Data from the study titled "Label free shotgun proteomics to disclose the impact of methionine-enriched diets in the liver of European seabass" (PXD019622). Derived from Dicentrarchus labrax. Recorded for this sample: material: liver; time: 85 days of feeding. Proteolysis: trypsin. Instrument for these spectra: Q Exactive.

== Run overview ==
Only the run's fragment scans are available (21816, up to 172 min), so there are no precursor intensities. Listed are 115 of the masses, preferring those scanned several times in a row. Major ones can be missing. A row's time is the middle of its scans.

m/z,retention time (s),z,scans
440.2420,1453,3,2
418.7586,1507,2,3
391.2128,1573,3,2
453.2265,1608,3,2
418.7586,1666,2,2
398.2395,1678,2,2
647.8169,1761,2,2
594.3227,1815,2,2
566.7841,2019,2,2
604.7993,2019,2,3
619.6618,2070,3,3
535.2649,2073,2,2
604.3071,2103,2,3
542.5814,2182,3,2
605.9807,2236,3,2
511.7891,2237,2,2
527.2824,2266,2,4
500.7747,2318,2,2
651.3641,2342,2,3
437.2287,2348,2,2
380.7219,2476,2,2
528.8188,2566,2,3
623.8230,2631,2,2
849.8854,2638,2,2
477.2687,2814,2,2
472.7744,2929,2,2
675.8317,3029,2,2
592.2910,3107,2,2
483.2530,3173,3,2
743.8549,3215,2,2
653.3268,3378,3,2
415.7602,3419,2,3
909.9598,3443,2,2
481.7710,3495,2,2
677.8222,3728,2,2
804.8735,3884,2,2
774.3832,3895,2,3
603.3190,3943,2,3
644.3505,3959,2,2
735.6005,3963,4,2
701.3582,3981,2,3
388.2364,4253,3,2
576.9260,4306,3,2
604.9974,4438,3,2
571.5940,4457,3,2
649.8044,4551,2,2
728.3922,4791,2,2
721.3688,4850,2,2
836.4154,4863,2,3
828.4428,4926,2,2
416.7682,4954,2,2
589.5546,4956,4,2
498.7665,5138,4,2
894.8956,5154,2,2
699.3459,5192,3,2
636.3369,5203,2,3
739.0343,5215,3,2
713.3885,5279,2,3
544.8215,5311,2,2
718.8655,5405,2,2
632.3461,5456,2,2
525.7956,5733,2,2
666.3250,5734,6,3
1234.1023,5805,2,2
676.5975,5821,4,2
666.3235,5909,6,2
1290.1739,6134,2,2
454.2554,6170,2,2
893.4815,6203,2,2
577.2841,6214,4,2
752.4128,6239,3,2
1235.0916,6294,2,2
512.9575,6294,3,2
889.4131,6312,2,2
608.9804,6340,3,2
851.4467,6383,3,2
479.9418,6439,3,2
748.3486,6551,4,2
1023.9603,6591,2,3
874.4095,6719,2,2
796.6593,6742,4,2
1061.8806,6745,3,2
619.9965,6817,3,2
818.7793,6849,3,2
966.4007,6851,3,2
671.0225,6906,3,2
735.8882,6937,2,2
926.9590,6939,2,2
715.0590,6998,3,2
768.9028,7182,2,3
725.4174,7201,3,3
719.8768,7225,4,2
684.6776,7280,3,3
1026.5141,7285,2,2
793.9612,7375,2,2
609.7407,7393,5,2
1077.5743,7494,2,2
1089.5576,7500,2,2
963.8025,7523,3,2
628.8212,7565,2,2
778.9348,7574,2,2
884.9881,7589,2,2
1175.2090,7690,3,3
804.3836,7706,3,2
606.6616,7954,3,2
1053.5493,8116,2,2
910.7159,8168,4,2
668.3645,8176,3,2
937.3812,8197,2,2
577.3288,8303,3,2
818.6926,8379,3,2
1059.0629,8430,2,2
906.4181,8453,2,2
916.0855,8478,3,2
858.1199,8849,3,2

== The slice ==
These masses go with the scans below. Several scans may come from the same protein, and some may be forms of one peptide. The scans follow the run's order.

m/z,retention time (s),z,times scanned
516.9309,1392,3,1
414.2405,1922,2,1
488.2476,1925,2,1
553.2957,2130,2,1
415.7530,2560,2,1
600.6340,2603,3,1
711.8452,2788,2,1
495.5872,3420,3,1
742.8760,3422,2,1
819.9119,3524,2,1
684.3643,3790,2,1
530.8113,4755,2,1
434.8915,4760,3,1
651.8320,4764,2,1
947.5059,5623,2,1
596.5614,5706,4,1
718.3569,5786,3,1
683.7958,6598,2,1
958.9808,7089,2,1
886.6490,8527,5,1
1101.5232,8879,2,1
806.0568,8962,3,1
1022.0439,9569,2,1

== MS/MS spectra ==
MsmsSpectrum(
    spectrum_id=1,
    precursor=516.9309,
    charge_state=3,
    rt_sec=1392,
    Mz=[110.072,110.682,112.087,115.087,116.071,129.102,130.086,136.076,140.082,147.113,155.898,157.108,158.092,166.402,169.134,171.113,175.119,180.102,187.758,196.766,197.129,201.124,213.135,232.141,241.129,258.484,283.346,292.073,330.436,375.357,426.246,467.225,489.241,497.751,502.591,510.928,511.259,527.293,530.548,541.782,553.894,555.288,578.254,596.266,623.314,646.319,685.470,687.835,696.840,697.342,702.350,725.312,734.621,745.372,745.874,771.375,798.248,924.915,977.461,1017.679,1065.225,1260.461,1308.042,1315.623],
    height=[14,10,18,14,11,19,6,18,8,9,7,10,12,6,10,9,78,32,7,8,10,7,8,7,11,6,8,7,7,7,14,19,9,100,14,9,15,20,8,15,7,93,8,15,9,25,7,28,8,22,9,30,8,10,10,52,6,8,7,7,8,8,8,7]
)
Rank 1: RTPAEIREEYER
Probability correct: 99%
Protein: DnaJ homolog subfamily C member 11 (dnajc11a, A0A8C4GPD8)
Explained peaks:
* 175.12 = y1
* 467.23 = y3
* 596.27 = y4
* 725.31 = y5
* 497.75 = y7++
* 646.32 = y10++
* 696.84 = y11++
* 426.25 = b4
* 555.29 = b5
* 541.78 = b9++
* 623.31 = b10++
* 687.84 = b11++
* 157.11 = y1-H2O
* 158.09 = y1-NH3
* 578.25 = y4-H2O
* 977.46 = y7-NH3
* 489.24 = y7-NH3++
* 241.13 = b2-NH3
* 527.29 = a5
* 510.93 = precursor-H2O+++
* 511.26 = precursor-NH3+++
* 112.09 = imm. R-NH3
* 136.08 = imm. Y

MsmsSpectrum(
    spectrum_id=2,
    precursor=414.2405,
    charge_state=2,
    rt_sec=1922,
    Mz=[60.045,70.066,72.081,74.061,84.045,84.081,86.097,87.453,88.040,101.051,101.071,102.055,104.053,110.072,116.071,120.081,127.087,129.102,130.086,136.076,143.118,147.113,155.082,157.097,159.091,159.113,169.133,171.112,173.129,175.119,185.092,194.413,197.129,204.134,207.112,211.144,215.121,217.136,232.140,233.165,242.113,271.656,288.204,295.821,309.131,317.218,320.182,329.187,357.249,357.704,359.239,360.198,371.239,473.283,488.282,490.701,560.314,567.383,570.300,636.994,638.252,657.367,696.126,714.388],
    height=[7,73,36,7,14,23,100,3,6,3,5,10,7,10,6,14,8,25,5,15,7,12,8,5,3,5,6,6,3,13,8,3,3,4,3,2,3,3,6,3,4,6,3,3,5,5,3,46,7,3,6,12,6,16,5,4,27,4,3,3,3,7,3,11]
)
Rank 1: LGPSLQGR
Probability correct: 99%
Protein: Glycogen debranching enzyme (agla, A0A8P4GJJ5)
Explained peaks:
* 175.12 = y1
* 232.14 = y2
* 360.20 = y3
* 473.28 = y4
* 560.31 = y5
* 657.37 = y6
* 329.19 = y6++
* 714.39 = y7
* 171.11 = b2
* 271.66 = y5-H2O++
* 320.18 = y6-H2O++
* 143.12 = a2
* 127.09 = int GP-CO
* 155.08 = int GP
* 157.10 = int PS-CO
* 185.09 = int PS
* 242.11 = int GPS
* 60.05 = imm. S
* 70.07 = imm. P
* 84.05 = imm. Q-NH3
* 86.10 = imm. L/I
* 101.07 = imm. Q

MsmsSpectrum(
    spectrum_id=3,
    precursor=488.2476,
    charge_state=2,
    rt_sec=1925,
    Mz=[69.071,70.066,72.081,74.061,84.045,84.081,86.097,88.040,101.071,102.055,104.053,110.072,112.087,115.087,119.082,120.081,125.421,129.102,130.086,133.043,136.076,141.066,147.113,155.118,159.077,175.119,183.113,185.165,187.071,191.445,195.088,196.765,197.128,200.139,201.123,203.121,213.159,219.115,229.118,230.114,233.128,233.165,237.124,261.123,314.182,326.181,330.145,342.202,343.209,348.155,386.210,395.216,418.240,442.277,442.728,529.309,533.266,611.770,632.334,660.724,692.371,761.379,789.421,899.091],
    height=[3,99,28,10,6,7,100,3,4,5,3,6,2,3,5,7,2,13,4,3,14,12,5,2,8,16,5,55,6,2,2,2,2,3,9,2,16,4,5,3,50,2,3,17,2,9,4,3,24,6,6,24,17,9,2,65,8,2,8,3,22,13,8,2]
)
Rank 1: ADPYSVPAR
Probability correct: 99%
Protein: Vinculin (LOC127373107, A0A8P4KPX5)
Explained peaks:
* 175.12 = y1
* 343.21 = y3
* 442.28 = y4
* 529.31 = y5
* 692.37 = y6
* 789.42 = y7
* 395.22 = y7++
* 187.07 = b2
* 326.18 = y3-NH3
* 386.21 = y7-H2O++
* 159.08 = a2
* 197.13 = int VP
* 233.13 = int PY-CO
* 261.12 = int PY
* 330.15 = int PYS-H2O
* 348.16 = int PYS
* 70.07 = imm. P
* 72.08 = imm. V
* 88.04 = imm. D
* 112.09 = imm. R-NH3
* 136.08 = imm. Y
Apparently also in the isolation window: IVEVDSGVR [z=2] - b2 213.16, b3 342.20, y4 418.24, y5 533.27, y6 632.33, y7 761.38

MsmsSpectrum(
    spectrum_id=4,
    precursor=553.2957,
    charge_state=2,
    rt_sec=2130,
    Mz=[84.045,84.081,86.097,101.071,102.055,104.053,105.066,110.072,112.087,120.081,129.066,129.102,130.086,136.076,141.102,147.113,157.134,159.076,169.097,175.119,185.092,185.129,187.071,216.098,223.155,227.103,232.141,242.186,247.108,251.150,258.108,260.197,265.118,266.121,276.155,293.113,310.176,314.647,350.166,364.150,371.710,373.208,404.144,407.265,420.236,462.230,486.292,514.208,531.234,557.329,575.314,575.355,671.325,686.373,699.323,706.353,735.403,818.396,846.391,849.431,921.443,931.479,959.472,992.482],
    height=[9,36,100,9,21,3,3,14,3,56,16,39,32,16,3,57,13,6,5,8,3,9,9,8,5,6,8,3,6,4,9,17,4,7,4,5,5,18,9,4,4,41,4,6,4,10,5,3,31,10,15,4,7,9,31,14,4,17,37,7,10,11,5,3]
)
Rank 1: RDMQPAFIK
Probability correct: 99%
Protein: Vinculin (LOC127373107, A0A8P4KPX5)
Explained peaks:
* 147.11 = y1
* 260.20 = y2
* 407.27 = y3
* 575.36 = y5
* 531.23 = b4
* 266.12 = b4++
* 314.65 = b5++
* 699.32 = b6
* 350.17 = b6++
* 846.39 = b7
* 959.47 = b8
* 129.10 = y1-H2O
* 130.09 = y1-NH3
* 242.19 = y2-H2O
* 514.21 = b4-NH3
* 671.33 = a6
* 818.40 = a7
* 931.48 = a8
* 141.10 = int PA-CO
* 169.10 = int PA
* 84.05 = imm. Q-NH3
* 84.08 = imm. K-NH3
* 86.10 = imm. L/I
* 101.07 = imm. Q
* 104.05 = imm. M
* 112.09 = imm. R-NH3
* 120.08 = imm. F
Apparently also in the isolation window: AGEYEALPEK [z=2] - b2 129.07, b3 258.11, y2 276.16, y3 373.21, y4 486.29, y5 557.33, y6 686.37, y7 849.43

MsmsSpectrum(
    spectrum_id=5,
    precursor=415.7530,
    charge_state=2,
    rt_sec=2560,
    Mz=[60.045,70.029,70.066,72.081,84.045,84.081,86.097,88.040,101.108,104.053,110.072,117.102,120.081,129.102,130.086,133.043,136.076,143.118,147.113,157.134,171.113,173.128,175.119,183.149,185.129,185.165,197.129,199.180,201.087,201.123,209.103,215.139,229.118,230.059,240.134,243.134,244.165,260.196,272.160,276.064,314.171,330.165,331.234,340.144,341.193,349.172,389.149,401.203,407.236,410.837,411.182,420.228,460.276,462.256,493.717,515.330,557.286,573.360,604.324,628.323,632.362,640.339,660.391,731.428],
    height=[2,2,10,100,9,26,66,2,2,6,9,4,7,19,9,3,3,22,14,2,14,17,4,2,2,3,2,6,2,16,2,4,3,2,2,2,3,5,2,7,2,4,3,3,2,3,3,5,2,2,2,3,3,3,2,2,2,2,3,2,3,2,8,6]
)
Rank 1: VASLEALK
Probability correct: 99%
Protein: Unconventional myosin-Id (A0A8C4ICI5)
Explained peaks:
* 147.11 = y1
* 260.20 = y2
* 331.23 = y3
* 460.28 = y4
* 573.36 = y5
* 660.39 = y6
* 731.43 = y7
* 171.11 = b2
* 129.10 = y1-H2O
* 130.09 = y1-NH3
* 240.13 = b3-H2O
* 143.12 = a2
* 407.24 = precursor-NH3++
* 157.13 = int AL-CO
* 173.13 = int SL-CO
* 185.13 = int AL
* 201.09 = int EA
* 201.12 = int SL
* 215.14 = int LE-CO
* 243.13 = int LE
* 272.16 = int ASL
* 314.17 = int LEA
* 330.17 = int SLE
* 401.20 = int ASLE
* 60.05 = imm. S
* 72.08 = imm. V
* 84.05 = imm. E-H2O
* 84.08 = imm. K-NH3
* 86.10 = imm. L/I
* 101.11 = imm. K

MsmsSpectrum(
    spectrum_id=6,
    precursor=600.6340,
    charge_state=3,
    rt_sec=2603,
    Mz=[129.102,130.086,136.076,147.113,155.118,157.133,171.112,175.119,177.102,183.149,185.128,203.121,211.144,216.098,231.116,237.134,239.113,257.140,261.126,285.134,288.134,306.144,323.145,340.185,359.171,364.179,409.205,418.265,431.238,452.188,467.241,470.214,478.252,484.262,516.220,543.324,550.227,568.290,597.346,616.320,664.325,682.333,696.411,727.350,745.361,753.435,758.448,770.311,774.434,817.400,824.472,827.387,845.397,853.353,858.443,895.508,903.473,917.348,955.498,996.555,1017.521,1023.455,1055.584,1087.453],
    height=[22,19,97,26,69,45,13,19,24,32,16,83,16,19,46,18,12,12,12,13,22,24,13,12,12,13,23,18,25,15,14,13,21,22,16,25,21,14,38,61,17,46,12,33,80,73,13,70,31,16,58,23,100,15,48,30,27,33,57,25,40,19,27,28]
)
Rank 1: VMVHTNYPLEGQHFK
Probability correct: 99%
Protein: Glycogen debranching enzyme (agla, A0A8P4GJJ5)
Explained peaks:
* 147.11 = y1
* 431.24 = y3
* 616.32 = y5
* 745.36 = y6
* 858.44 = y7
* 955.50 = y8
* 478.25 = y8++
* 231.12 = b2
* 467.24 = b4
* 568.29 = b5
* 682.33 = b6
* 845.40 = b7
* 827.39 = b14++
* 129.10 = y1-H2O
* 130.09 = y1-NH3
* 727.35 = y6-H2O
* 364.18 = y6-H2O++
* 664.33 = b6-H2O
* 203.12 = a2
* 817.40 = a7
* 183.15 = int PL-CO
* 211.14 = int PL
* 216.10 = int TN
* 237.13 = int VH
* 239.11 = int HT
* 257.14 = int HF-CO
* 285.13 = int HF
* 323.15 = int GQH
* 340.19 = int PLE
* 452.19 = int EGQH
* 470.21 = int GQHF
* 516.22 = int HTNY
* 136.08 = imm. Y
Apparently also in the isolation window: IGLM(+15.99)GYNC(+57.02)EK [z=2] - b2 171.11, y4 550.23, y6 770.31, y7 917.35, y9 1087.45

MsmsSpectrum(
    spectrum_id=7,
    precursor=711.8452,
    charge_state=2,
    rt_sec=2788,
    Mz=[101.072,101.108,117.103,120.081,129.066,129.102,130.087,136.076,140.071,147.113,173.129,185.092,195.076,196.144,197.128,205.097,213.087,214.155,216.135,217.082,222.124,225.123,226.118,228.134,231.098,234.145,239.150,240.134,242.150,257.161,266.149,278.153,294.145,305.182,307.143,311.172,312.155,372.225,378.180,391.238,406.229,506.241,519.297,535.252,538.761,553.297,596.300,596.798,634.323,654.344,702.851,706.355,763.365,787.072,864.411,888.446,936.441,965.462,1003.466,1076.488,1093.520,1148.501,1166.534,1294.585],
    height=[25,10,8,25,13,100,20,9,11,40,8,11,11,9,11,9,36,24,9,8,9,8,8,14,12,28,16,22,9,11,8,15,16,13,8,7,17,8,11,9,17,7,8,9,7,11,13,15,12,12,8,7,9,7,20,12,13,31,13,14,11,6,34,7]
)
Rank 1: ETVQTTEDQIMK
Probability correct: 99%
Protein: Vinculin (LOC127373107, A0A8P4KPX5)
Explained peaks:
* 147.11 = y1
* 278.15 = y2
* 391.24 = y3
* 519.30 = y4
* 634.32 = y5
* 763.37 = y6
* 864.41 = y7
* 965.46 = y8
* 1093.52 = y9
* 596.80 = y10++
* 231.10 = b2
* 129.10 = y1-H2O
* 130.09 = y1-NH3
* 1076.49 = y9-NH3
* 213.09 = b2-H2O
* 312.16 = b3-H2O
* 101.07 = imm. Q
* 101.11 = imm. K

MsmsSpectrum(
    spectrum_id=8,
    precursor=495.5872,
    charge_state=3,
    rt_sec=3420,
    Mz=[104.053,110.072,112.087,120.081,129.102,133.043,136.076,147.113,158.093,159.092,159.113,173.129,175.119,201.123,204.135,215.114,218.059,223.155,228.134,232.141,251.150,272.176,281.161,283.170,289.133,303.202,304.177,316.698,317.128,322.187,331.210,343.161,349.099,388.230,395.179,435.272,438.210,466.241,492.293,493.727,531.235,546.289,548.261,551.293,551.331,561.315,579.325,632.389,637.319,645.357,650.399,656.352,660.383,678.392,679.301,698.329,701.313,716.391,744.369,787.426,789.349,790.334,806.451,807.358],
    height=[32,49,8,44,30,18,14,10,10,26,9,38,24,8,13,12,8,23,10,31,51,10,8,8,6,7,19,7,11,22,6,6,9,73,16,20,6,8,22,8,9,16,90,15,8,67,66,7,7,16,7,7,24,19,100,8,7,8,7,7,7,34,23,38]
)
Rank 1: HLALGSVQMC(+57.02)GVGR
Probability correct: 99%
Protein: Glycogen debranching enzyme (agla, A0A8P4GJJ5)
Explained peaks:
* 175.12 = y1
* 232.14 = y2
* 331.21 = y3
* 388.23 = y4
* 548.26 = y5
* 679.30 = y6
* 807.36 = y7
* 251.15 = b2
* 322.19 = b3
* 435.27 = b4
* 492.29 = b5
* 579.33 = b6
* 678.39 = b7
* 806.45 = b8
* 158.09 = y1-NH3
* 215.11 = y2-NH3
* 531.24 = y5-NH3
* 790.33 = y7-NH3
* 304.18 = b3-H2O
* 561.32 = b6-H2O
* 281.16 = b6-H2O++
* 660.38 = b7-H2O
* 223.16 = a2
* 551.33 = a6
* 650.40 = a7
* 218.06 = int C(+57.02)G
* 228.13 = int VQ
* 317.13 = int C(+57.02)GV
* 349.10 = int MC(+57.02)G
* 104.05 = imm. M
* 110.07 = imm. H
* 112.09 = imm. R-NH3
* 133.04 = imm. C(cam)

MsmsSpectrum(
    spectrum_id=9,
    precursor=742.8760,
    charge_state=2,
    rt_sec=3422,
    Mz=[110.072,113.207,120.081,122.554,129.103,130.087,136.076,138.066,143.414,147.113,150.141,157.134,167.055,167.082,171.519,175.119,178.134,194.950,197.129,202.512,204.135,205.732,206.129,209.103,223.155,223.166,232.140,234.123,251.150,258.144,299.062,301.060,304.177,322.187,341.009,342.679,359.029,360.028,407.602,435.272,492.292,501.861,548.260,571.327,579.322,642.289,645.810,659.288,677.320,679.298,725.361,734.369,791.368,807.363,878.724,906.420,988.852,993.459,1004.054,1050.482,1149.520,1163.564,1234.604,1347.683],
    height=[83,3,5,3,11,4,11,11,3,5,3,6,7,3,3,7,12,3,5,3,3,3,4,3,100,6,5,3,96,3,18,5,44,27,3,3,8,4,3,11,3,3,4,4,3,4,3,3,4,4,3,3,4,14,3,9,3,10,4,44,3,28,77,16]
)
The same neutral mass as scan 8, in a different charge state and at about the same time. Recurring here: that scan's b4, b5, b6, y1, y2, y5, y6 and y7.
Rank 1: HLALGSVQMC(+57.02)GVGR
Probability correct: 99%
Protein: Glycogen debranching enzyme (agla, A0A8P4GJJ5)
Explained peaks:
* 175.12 = y1
* 232.14 = y2
* 548.26 = y5
* 679.30 = y6
* 807.36 = y7
* 906.42 = y8
* 993.46 = y9
* 1050.48 = y10
* 1163.56 = y11
* 1234.60 = y12
* 1347.68 = y13
* 251.15 = b2
* 322.19 = b3
* 435.27 = b4
* 492.29 = b5
* 579.32 = b6
* 304.18 = b3-H2O
* 223.16 = a2
* 734.37 = precursor-NH3++
* 258.14 = int LGS
* 110.07 = imm. H

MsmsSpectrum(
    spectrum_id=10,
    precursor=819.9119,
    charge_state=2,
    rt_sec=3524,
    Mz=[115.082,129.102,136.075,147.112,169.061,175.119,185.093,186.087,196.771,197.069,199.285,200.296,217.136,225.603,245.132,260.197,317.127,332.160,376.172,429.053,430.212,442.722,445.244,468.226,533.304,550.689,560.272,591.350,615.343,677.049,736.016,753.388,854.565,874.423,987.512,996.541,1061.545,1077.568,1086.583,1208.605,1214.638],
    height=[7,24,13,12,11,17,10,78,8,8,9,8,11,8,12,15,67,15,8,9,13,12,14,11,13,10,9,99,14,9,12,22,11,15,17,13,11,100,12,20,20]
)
Rank 1: GVMHQVLSGDTEPLR
Probability correct: 90%
Protein: DnaJ homolog subfamily C member 11 (dnajc11a, A0A8C4GPD8)
Explained peaks:
* 175.12 = y1
* 615.34 = y5
* 874.42 = y8
* 987.51 = y9
* 1086.58 = y10
* 1214.64 = y11
* 129.10 = a2
Apparently also in the isolation window: GQMLMPNIGYGSNKK [z=2] - y1 147.11, b2 186.09, b3 317.13, b4 430.21, y5 533.30, y7 753.39, y10 1077.57, y11 1208.61

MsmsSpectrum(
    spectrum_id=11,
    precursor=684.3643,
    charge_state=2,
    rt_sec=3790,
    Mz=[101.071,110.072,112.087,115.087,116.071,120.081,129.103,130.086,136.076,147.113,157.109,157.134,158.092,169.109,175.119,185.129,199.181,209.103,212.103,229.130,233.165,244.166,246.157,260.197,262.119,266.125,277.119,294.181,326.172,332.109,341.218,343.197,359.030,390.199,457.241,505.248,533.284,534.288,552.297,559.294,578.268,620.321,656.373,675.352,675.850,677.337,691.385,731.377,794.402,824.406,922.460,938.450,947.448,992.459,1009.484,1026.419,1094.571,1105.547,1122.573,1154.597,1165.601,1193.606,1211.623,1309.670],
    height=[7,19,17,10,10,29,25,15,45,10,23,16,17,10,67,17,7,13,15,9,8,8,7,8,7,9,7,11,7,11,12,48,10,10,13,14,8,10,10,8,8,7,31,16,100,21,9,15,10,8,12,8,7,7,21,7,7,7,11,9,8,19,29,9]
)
Rank 1: RGYSNVFNALAR
Probability correct: 99%
Protein: Mitochondrial 2-oxoglutarate/malate carrier protein (slc25a11, A0A8P4KBG6)
Explained peaks:
* 175.12 = y1
* 246.16 = y2
* 691.39 = y6
* 1154.60 = y10
* 1211.62 = y11
* 578.27 = b5
* 677.34 = b6
* 824.41 = b7
* 938.45 = b8
* 1009.48 = b9
* 505.25 = b9++
* 1122.57 = b10
* 1193.61 = b11
* 157.11 = y1-H2O
* 158.09 = y1-NH3
* 229.13 = y2-NH3
* 992.46 = b9-NH3
* 1105.55 = b10-NH3
* 1094.57 = a10
* 675.35 = precursor-H2O++
* 675.85 = precursor-NH3++
* 157.13 = int AL-CO
* 185.13 = int AL
* 262.12 = int FN
* 112.09 = imm. R-NH3
* 120.08 = imm. F
* 136.08 = imm. Y

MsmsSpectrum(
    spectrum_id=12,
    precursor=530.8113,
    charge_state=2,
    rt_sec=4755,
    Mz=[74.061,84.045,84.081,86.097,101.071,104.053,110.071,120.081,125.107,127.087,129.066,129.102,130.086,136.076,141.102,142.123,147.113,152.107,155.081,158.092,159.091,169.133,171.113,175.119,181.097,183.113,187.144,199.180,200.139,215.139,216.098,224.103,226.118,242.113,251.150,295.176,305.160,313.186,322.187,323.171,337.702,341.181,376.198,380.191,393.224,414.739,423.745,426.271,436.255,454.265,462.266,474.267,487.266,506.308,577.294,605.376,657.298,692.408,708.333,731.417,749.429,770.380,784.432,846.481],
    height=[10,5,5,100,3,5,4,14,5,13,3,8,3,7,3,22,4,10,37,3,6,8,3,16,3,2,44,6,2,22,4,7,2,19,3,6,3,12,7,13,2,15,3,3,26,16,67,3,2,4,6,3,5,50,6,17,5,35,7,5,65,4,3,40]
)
Rank 1: LTPGSVIAFR
Probability correct: 99%
Protein: Glycogen debranching enzyme (agla, A0A8P4GJJ5)
Explained peaks:
* 175.12 = y1
* 322.19 = y2
* 393.22 = y3
* 506.31 = y4
* 605.38 = y5
* 692.41 = y6
* 749.43 = y7
* 846.48 = y8
* 423.75 = y8++
* 474.27 = y9++
* 215.14 = b2
* 158.09 = y1-NH3
* 305.16 = y2-NH3
* 376.20 = y3-NH3
* 337.70 = y6-H2O++
* 731.42 = y7-H2O
* 414.74 = y8-H2O++
* 187.14 = a2
* 127.09 = int PG-CO
* 155.08 = int PG
* 224.10 = int PGS-H2O
* 242.11 = int PGS
* 341.18 = int PGSV
* 454.27 = int PGSVI
* 74.06 = imm. T
* 86.10 = imm. L/I
* 120.08 = imm. F

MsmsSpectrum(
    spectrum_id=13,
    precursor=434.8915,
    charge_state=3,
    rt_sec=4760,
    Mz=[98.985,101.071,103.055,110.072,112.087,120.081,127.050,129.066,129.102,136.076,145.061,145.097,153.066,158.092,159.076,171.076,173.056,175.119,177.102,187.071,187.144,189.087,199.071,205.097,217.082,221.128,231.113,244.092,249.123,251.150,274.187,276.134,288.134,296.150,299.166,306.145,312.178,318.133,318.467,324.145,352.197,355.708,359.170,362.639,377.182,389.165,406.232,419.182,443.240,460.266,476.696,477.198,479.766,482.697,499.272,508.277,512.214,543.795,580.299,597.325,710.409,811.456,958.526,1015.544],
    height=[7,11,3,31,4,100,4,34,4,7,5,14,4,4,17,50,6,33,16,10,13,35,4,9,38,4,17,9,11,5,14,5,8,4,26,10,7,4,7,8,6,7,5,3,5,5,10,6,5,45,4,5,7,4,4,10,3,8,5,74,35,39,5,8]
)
Rank 1: TDAGFTLHWVR
Probability correct: 99%
Protein: Vinculin (LOC127373107, A0A8P4KPX5)
Explained peaks:
* 175.12 = y1
* 274.19 = y2
* 460.27 = y3
* 597.33 = y4
* 299.17 = y4++
* 710.41 = y5
* 355.71 = y5++
* 811.46 = y6
* 406.23 = y6++
* 958.53 = y7
* 479.77 = y7++
* 1015.54 = y8
* 508.28 = y8++
* 543.80 = y9++
* 217.08 = b2
* 158.09 = y1-NH3
* 443.24 = y3-NH3
* 580.30 = y4-NH3
* 499.27 = y8-H2O++
* 199.07 = b2-H2O
* 189.09 = a2
* 101.07 = int AG-CO
* 129.07 = int AG
* 159.08 = int DA-CO
* 177.10 = int GF-CO
* 187.07 = int DA
* 205.10 = int GF
* 221.13 = int FT-CO
* 231.11 = int FT-H2O
* 244.09 = int DAG
* 249.12 = int FT
* 251.15 = int LH
* 276.13 = int AGF
* 288.13 = int GFT-H2O
* 296.15 = int HW-CO
* 306.15 = int GFT
* 324.15 = int HW
* 352.20 = int TLH
* 377.18 = int AGFT
* 110.07 = imm. H
* 112.09 = imm. R-NH3
* 120.08 = imm. F

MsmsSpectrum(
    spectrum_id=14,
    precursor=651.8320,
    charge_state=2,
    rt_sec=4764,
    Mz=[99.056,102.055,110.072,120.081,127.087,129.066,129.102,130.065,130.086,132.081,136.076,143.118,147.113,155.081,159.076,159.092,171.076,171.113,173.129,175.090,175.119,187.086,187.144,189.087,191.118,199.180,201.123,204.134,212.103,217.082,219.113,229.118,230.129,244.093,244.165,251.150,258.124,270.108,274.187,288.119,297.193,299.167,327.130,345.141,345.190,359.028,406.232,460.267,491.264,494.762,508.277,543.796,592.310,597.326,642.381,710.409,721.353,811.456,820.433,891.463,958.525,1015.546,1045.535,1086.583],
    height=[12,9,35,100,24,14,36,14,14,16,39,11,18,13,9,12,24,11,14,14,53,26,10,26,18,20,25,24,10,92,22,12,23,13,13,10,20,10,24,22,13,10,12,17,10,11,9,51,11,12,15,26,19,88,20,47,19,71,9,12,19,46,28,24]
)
The same neutral mass as scan 13, at another charge and at about the same time. The peaks in common include that scan's y4, y5, y6, y6++, y7, y8, y8++ and y9++.
Rank 1: TDAGFTLHWVR
Probability correct: 99%
Protein: Vinculin (LOC127373107, A0A8P4KPX5)
Explained peaks:
* 175.12 = y1
* 274.19 = y2
* 460.27 = y3
* 597.33 = y4
* 710.41 = y5
* 811.46 = y6
* 406.23 = y6++
* 958.53 = y7
* 1015.55 = y8
* 508.28 = y8++
* 1086.58 = y9
* 543.80 = y9++
* 217.08 = b2
* 288.12 = b3
* 345.14 = b4
* 592.31 = y10-H2O++
* 270.11 = b3-H2O
* 327.13 = b4-H2O
* 189.09 = a2
* 129.07 = int AG
* 244.09 = int DAG
* 251.15 = int LH
* 110.07 = imm. H
* 120.08 = imm. F
* 159.09 = imm. W

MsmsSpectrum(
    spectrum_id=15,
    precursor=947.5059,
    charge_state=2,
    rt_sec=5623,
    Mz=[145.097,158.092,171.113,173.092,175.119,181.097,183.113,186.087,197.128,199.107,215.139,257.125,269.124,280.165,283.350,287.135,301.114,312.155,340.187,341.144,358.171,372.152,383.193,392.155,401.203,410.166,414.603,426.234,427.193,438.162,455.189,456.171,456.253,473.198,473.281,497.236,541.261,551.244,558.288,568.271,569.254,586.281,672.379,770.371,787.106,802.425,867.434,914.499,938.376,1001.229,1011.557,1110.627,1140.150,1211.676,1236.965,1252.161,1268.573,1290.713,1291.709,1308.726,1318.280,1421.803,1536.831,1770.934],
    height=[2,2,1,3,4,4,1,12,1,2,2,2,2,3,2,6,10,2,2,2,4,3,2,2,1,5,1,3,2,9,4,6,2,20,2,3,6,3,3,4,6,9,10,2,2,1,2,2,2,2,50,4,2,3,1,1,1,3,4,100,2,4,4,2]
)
Rank 1: TANADIPTVPLEGAAQAVR
Probability correct: 99%
Protein: MICOS complex subunit MIC60 (immt, A0A8C4DWH4)
Explained peaks:
* 175.12 = y1
* 473.28 = y4
* 672.38 = y7
* 914.50 = y9
* 1011.56 = y10
* 1110.63 = y11
* 1211.68 = y12
* 1308.73 = y13
* 1421.80 = y14
* 1536.83 = y15
* 173.09 = b2
* 287.14 = b3
* 358.17 = b4
* 473.20 = b5
* 586.28 = b6
* 158.09 = y1-NH3
* 456.25 = y4-NH3
* 1290.71 = y13-H2O
* 1291.71 = y13-NH3
* 269.12 = b3-H2O
* 341.14 = b4-NH3
* 455.19 = b5-H2O
* 456.17 = b5-NH3
* 568.27 = b6-H2O
* 569.25 = b6-NH3
* 145.10 = a2
* 558.29 = a6
* 171.11 = int AV
* 181.10 = int PT-H2O
* 186.09 = int AN
* 197.13 = int VP
* 199.11 = int PT
* 257.13 = int ANA
* 301.11 = int NAD
* 340.19 = int PLE
* 372.15 = int ANAD

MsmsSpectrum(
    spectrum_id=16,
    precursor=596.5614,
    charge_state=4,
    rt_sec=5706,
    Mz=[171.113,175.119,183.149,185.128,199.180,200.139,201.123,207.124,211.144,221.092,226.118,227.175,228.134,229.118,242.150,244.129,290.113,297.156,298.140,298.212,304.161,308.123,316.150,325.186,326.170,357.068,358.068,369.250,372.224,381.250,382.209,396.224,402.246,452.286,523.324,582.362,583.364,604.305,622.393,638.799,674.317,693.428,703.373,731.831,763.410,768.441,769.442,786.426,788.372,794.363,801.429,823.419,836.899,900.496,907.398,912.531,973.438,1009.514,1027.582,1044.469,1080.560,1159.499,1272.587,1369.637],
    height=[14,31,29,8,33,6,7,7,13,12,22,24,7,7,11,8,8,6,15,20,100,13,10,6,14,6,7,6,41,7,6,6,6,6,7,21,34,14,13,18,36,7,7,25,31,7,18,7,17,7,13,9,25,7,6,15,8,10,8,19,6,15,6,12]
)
Rank 1: LLAVAATAPLDAPNRDEVFDER
Probability correct: 90%
Protein: Vinculin (LOC127373107, A0A8P4KPX5)
Explained peaks:
* 175.12 = y1
* 304.16 = y2
* 794.36 = y6
* 638.80 = y10++
* 674.32 = y11++
* 731.83 = y12++
* 788.37 = y13++
* 836.90 = y14++
* 227.18 = b2
* 298.21 = b3
* 622.39 = b7-H2O
* 693.43 = b8-H2O
* 786.43 = b16-H2O++
* 199.18 = a2
* 226.12 = int AAT-H2O
* 242.15 = int AVA
* 244.13 = int AAT
* 326.17 = int PLD

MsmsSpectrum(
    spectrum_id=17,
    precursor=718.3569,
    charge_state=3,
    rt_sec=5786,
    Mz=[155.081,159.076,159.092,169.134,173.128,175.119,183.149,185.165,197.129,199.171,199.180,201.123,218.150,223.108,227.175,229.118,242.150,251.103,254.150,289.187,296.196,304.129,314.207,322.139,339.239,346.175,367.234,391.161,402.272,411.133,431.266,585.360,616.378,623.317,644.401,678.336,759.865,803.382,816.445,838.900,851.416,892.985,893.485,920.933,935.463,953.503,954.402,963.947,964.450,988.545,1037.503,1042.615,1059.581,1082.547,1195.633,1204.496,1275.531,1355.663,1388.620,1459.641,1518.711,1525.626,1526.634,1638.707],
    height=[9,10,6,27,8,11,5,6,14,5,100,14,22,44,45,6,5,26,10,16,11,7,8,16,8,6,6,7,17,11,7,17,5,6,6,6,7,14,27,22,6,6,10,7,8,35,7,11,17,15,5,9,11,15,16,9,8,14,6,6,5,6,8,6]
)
Rank 1: LLSYASYC(+57.02)LEHGDLELAAK
Probability correct: 99%
Protein: MICOS complex subunit MIC60 (immt, A0A8C4DWH4)
Explained peaks:
* 218.15 = y2
* 289.19 = y3
* 402.27 = y4
* 644.40 = y6
* 816.45 = y8
* 953.50 = y9
* 1082.55 = y10
* 1195.63 = y11
* 1355.66 = y12
* 678.34 = y12++
* 1518.71 = y13
* 759.87 = y13++
* 803.38 = y14++
* 838.90 = y15++
* 963.95 = y17++
* 227.18 = b2
* 314.21 = b3
* 201.12 = y2-NH3
* 296.20 = b3-H2O
* 199.18 = a2
* 159.08 = int AS
* 223.11 = int SY-CO
* 229.12 = int DL
* 251.10 = int SY
* 304.13 = int SYA-H2O
* 322.14 = int SYA
* 411.13 = int SYC(+57.02)
* 964.45 = y17++ isotope

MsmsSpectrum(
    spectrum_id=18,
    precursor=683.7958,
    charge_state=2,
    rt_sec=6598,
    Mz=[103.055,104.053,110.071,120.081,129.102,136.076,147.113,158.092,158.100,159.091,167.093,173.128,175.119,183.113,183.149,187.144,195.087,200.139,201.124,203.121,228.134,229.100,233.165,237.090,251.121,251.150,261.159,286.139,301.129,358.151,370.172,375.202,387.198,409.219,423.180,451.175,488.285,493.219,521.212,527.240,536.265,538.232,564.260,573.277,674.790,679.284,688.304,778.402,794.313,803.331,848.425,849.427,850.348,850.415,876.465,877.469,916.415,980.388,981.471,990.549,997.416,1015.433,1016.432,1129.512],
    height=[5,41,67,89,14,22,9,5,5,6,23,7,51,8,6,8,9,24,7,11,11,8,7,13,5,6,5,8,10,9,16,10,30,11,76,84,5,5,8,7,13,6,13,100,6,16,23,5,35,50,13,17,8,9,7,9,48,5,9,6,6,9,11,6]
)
Rank 1: C(+39.99)LGHLDDWPDR
Probability correct: 70%
Alternative assignments: other, probability 30%
Protein: Glycogen debranching enzyme (agla, A0A8P4GJJ5), if the peptide is right
Explained peaks:
* 175.12 = y1
* 387.20 = y3
* 573.28 = y4
* 688.30 = y5
* 803.33 = y6
* 916.42 = y7
* 527.24 = y8++
* 451.18 = b4
* 564.26 = b5
* 679.28 = b6
* 794.31 = b7
* 980.39 = b8
* 158.09 = y1-NH3
* 370.17 = y3-NH3
* 229.10 = a2
* 423.18 = a4
* 536.27 = a5
* 674.79 = precursor-H2O++
* 167.09 = int GH-CO
* 195.09 = int GH
* 251.15 = int HL
* 110.07 = imm. H
* 159.09 = imm. W

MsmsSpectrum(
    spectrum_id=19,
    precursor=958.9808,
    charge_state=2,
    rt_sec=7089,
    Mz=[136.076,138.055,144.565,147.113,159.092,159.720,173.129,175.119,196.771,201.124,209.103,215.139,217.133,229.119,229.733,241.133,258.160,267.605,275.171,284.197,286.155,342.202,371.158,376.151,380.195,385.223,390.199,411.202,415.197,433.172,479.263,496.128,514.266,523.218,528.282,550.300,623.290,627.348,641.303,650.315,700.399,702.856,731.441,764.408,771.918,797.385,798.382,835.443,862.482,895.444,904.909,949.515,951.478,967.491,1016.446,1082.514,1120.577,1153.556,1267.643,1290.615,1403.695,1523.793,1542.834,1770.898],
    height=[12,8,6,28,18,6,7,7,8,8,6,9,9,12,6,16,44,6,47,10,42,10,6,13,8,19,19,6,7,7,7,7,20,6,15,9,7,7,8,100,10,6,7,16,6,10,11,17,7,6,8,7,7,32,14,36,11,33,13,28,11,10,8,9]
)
Rank 1: WVVELHAN(+0.98)GLFPYDGAK
Probability correct: 99%
Protein: Glycogen debranching enzyme (agla, A0A8P4GJJ5)
Explained peaks:
* 147.11 = y1
* 275.17 = y3
* 390.20 = y4
* 650.32 = y6
* 797.39 = y7
* 967.49 = y9
* 1082.51 = y10
* 1153.56 = y11
* 1290.62 = y12
* 1403.70 = y13
* 286.16 = b2
* 385.22 = b3
* 514.27 = b4
* 627.35 = b5
* 764.41 = b6
* 835.44 = b7
* 1120.58 = b10
* 1267.64 = b11
* 201.12 = y2-NH3
* 258.16 = a2
* 209.10 = int HA
* 229.12 = int VE
* 342.20 = int VEL
* 376.15 = int PYD
* 380.20 = int ELH
* 433.17 = int PYDG
* 479.26 = int VELH
* 523.22 = int FPYD
* 136.08 = imm. Y
* 159.09 = imm. W

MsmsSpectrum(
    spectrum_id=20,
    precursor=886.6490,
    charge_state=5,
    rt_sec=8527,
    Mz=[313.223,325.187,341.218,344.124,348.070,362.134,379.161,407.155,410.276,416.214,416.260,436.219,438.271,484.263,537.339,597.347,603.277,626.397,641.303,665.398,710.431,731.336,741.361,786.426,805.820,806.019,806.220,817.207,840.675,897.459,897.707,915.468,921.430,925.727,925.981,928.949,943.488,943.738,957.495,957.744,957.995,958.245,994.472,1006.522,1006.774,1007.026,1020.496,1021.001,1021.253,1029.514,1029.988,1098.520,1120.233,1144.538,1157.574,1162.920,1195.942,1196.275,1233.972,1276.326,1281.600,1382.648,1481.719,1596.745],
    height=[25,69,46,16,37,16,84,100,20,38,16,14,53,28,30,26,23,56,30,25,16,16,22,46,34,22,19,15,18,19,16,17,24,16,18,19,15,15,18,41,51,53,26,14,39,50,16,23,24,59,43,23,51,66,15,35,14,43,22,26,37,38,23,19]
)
Rank 1: YGGEPVGALVQPSLRPLMPSIAHAMFLDVTHDNEC(+57.02)PIQLR
Probability correct: 99%
Protein: Glycogen debranching enzyme (agla, A0A8P4GJJ5)
Explained peaks:
* 416.26 = y3
* 626.40 = y5
* 786.43 = y6
* 915.47 = y7
* 1029.51 = y8
* 1144.54 = y9
* 1281.60 = y10
* 641.30 = y10++
* 1382.65 = y11
* 1481.72 = y12
* 741.36 = y12++
* 1596.75 = y13
* 928.95 = y15++
* 994.47 = y16++
* 1029.99 = y17++
* 1098.52 = y18++
* 1120.23 = y29+++
* 1162.92 = y30+++
* 1195.94 = y31+++
* 1276.33 = y34+++
* 407.16 = b4
* 603.28 = b6
* 731.34 = b8
* 943.49 = b10
* 897.46 = y7-H2O
* 379.16 = a4
* 325.19 = int VQP
* 341.22 = int LVQ
* 438.27 = int LVQP
* 537.34 = int PVGALV
* 1196.28 = y31+++ isotope

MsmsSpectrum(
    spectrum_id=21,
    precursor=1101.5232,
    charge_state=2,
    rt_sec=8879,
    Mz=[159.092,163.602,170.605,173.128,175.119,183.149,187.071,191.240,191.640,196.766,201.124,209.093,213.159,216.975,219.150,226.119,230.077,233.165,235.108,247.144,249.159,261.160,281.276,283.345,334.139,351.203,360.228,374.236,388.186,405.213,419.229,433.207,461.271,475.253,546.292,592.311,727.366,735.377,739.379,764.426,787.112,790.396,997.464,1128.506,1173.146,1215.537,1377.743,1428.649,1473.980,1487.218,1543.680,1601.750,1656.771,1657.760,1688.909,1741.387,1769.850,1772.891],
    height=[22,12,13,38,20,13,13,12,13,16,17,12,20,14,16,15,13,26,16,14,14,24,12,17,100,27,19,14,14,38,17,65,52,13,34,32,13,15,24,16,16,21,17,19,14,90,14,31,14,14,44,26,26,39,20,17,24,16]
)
Rank 1: ADFVLLDNVSMEEFMSNLK
Probability correct: 99%
Protein: Unconventional myosin-Id (A0A8C4ICI5)
Explained peaks:
* 374.24 = y3
* 461.27 = y4
* 592.31 = y5
* 739.38 = y6
* 997.46 = y8
* 1128.51 = y9
* 1215.54 = y10
* 1428.65 = y12
* 1543.68 = y13
* 1656.77 = y14
* 1769.85 = y15
* 187.07 = b2
* 334.14 = b3
* 433.21 = b4
* 546.29 = b5
* 405.21 = a4
* 213.16 = int VL
* 219.15 = int FV-CO
* 230.08 = int DN
* 247.14 = int FV
* 360.23 = int FVL
* 475.25 = int DFVL
* 1657.76 = y14 isotope

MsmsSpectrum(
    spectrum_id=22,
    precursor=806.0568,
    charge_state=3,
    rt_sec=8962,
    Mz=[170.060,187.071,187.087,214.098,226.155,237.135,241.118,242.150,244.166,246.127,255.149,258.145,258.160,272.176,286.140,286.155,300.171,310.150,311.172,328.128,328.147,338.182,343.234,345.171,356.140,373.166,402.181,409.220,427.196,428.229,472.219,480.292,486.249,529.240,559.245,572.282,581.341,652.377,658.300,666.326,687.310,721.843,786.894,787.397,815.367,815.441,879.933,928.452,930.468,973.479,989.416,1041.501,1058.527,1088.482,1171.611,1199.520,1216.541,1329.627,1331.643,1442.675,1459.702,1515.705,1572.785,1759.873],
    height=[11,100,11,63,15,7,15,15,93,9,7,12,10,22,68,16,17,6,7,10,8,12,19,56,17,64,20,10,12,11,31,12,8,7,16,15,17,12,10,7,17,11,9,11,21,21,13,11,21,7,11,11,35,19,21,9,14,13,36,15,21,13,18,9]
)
Rank 1: DAVWWWLQC(+57.02)IQDYATHVPK
Probability correct: 99%
Protein: Glycogen debranching enzyme (agla, A0A8P4GJJ5)
Explained peaks:
* 244.17 = y2
* 343.23 = y3
* 480.29 = y4
* 581.34 = y5
* 652.38 = y6
* 815.44 = y7
* 930.47 = y8
* 1058.53 = y9
* 1171.61 = y10
* 1331.64 = y11
* 666.33 = y11++
* 1459.70 = y12
* 1572.79 = y13
* 786.89 = y13++
* 879.93 = y14++
* 187.07 = b2
* 286.14 = b3
* 472.22 = b4
* 658.30 = b5
* 226.16 = y2-H2O
* 1041.50 = y9-NH3
* 1442.68 = y12-NH3
* 721.84 = y12-NH3++
* 258.15 = a3
* 237.14 = int HV
* 242.15 = int LQ
* 258.16 = int VW-CO
* 272.18 = int WL-CO
* 286.16 = int VW
* 300.17 = int WL
* 310.15 = int ATH
* 338.18 = int THV
* 345.17 = int WW-CO
* 373.17 = int WW
* 402.18 = int LQC(+57.02)
* 409.22 = int ATHV
* 428.23 = int WLQ
* 486.25 = int WWL
* 559.25 = int WWW
* 787.40 = y13++ isotope

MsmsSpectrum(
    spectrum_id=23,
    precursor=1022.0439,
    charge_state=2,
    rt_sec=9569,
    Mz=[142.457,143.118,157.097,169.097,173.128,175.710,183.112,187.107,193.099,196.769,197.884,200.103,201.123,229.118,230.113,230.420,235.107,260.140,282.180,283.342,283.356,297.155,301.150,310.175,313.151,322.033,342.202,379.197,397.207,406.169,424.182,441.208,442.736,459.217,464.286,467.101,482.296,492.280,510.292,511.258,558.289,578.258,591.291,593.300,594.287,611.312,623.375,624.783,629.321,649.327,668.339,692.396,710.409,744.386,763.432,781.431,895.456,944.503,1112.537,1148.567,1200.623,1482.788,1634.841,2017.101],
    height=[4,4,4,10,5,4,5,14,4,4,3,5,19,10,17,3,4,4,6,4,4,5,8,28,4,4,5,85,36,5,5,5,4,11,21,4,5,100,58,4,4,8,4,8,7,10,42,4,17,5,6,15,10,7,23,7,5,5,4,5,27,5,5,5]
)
Rank 1: (-17.03)-QVVSLLSAYANAVGLGTTQAP
Probability correct: 99%
Protein: MICOS complex subunit MIC60 (immt, A0A8C4DWH4)
Explained peaks:
* 187.11 = y2
* 744.39 = y8
* 310.18 = b3
* 397.21 = b4
* 510.29 = b5
* 623.38 = b6
* 710.41 = b7
* 944.50 = b9
* 1200.62 = b12
* 169.10 = y2-H2O
* 297.16 = y3-H2O
* 193.10 = b2-H2O
* 379.20 = b4-H2O
* 492.28 = b5-H2O
* 692.40 = b7-H2O
* 763.43 = b8-H2O
* 183.11 = a2
* 282.18 = a3
* 482.30 = a5
* 157.10 = int VG
* 173.13 = int SL-CO
* 200.10 = int QA
* 201.12 = int SL
* 230.11 = int TQ
* 235.11 = int AY
* 301.15 = int TQA

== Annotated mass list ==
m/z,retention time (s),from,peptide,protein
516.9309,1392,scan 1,RTPAEIREEYER,dnajc11a
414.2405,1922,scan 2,LGPSLQGR,agla
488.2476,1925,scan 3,ADPYSVPAR,Vinculin (A0A8P4KPX5)
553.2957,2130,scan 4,RDMQPAFIK,Vinculin (A0A8P4KPX5)
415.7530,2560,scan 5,VASLEALK,Unconventional myosin-Id (A0A8C4ICI5)
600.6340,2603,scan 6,VMVHTNYPLEGQHFK,agla
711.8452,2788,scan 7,ETVQTTEDQIMK,Vinculin (A0A8P4KPX5)
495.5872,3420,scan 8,HLALGSVQMC(+57.02)GVGR,agla
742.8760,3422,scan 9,HLALGSVQMC(+57.02)GVGR,agla
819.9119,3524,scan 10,GVMHQVLSGDTEPLR,dnajc11a
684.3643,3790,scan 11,RGYSNVFNALAR,slc25a11
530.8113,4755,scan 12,LTPGSVIAFR,agla
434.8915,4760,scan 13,TDAGFTLHWVR,Vinculin (A0A8P4KPX5)
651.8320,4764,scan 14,TDAGFTLHWVR,Vinculin (A0A8P4KPX5)
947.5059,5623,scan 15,TANADIPTVPLEGAAQAVR,immt
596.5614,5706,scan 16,LLAVAATAPLDAPNRDEVFDER,Vinculin (A0A8P4KPX5)
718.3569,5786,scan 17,LLSYASYC(+57.02)LEHGDLELAAK,immt
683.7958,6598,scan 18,C(+39.99)LGHLDDWPDR (uncertain),"agla, if the peptide is right"
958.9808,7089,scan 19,WVVELHAN(+0.98)GLFPYDGAK,agla
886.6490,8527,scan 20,YGGEPVGALVQPSLRPLMPSIAHAMFLDVTHDNEC(+57.02)PIQLR,agla
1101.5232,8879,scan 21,ADFVLLDNVSMEEFMSNLK,Unconventional myosin-Id (A0A8C4ICI5)
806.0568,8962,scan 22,DAVWWWLQC(+57.02)IQDYATHVPK,agla
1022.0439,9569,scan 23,(-17.03)-QVVSLLSAYANAVGLGTTQAP,immt

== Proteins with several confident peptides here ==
- Scans 1 and 10: 2 peptides of DnaJ homolog subfamily C member 11 (dnajc11a, A0A8C4GPD8). These scans cover residues 98-109 and 533-547 of its 559 residues.
- Scans 2, 6, 8, 9, 12, 19, 20 and 22: 7 peptides of Glycogen debranching enzyme (agla, A0A8P4GJJ5). These scans cover residues 37-44, 46-60, 600-639, 844-853, 1043-1056, 1156-1174 and 1300-1316 of its 1534 residues. Scan 18 may belong here too.
- Scans 3, 4, 7, 13, 14 and 16: 5 peptides of Vinculin (LOC127373107, A0A8P4KPX5). These scans cover residues 60-80, 97-105, 608-629 and 1050-1060 of its 1066 residues.
- Scans 5 and 21: 2 peptides of Unconventional myosin-Id (A0A8C4ICI5). These scans cover residues 12-30 and 804-811 of its 979 residues.
- Scans 15, 17 and 23: 3 peptides of MICOS complex subunit MIC60 (immt, A0A8C4DWH4). These scans cover residues 594-612, 702-720 and 748-768 of its 768 residues.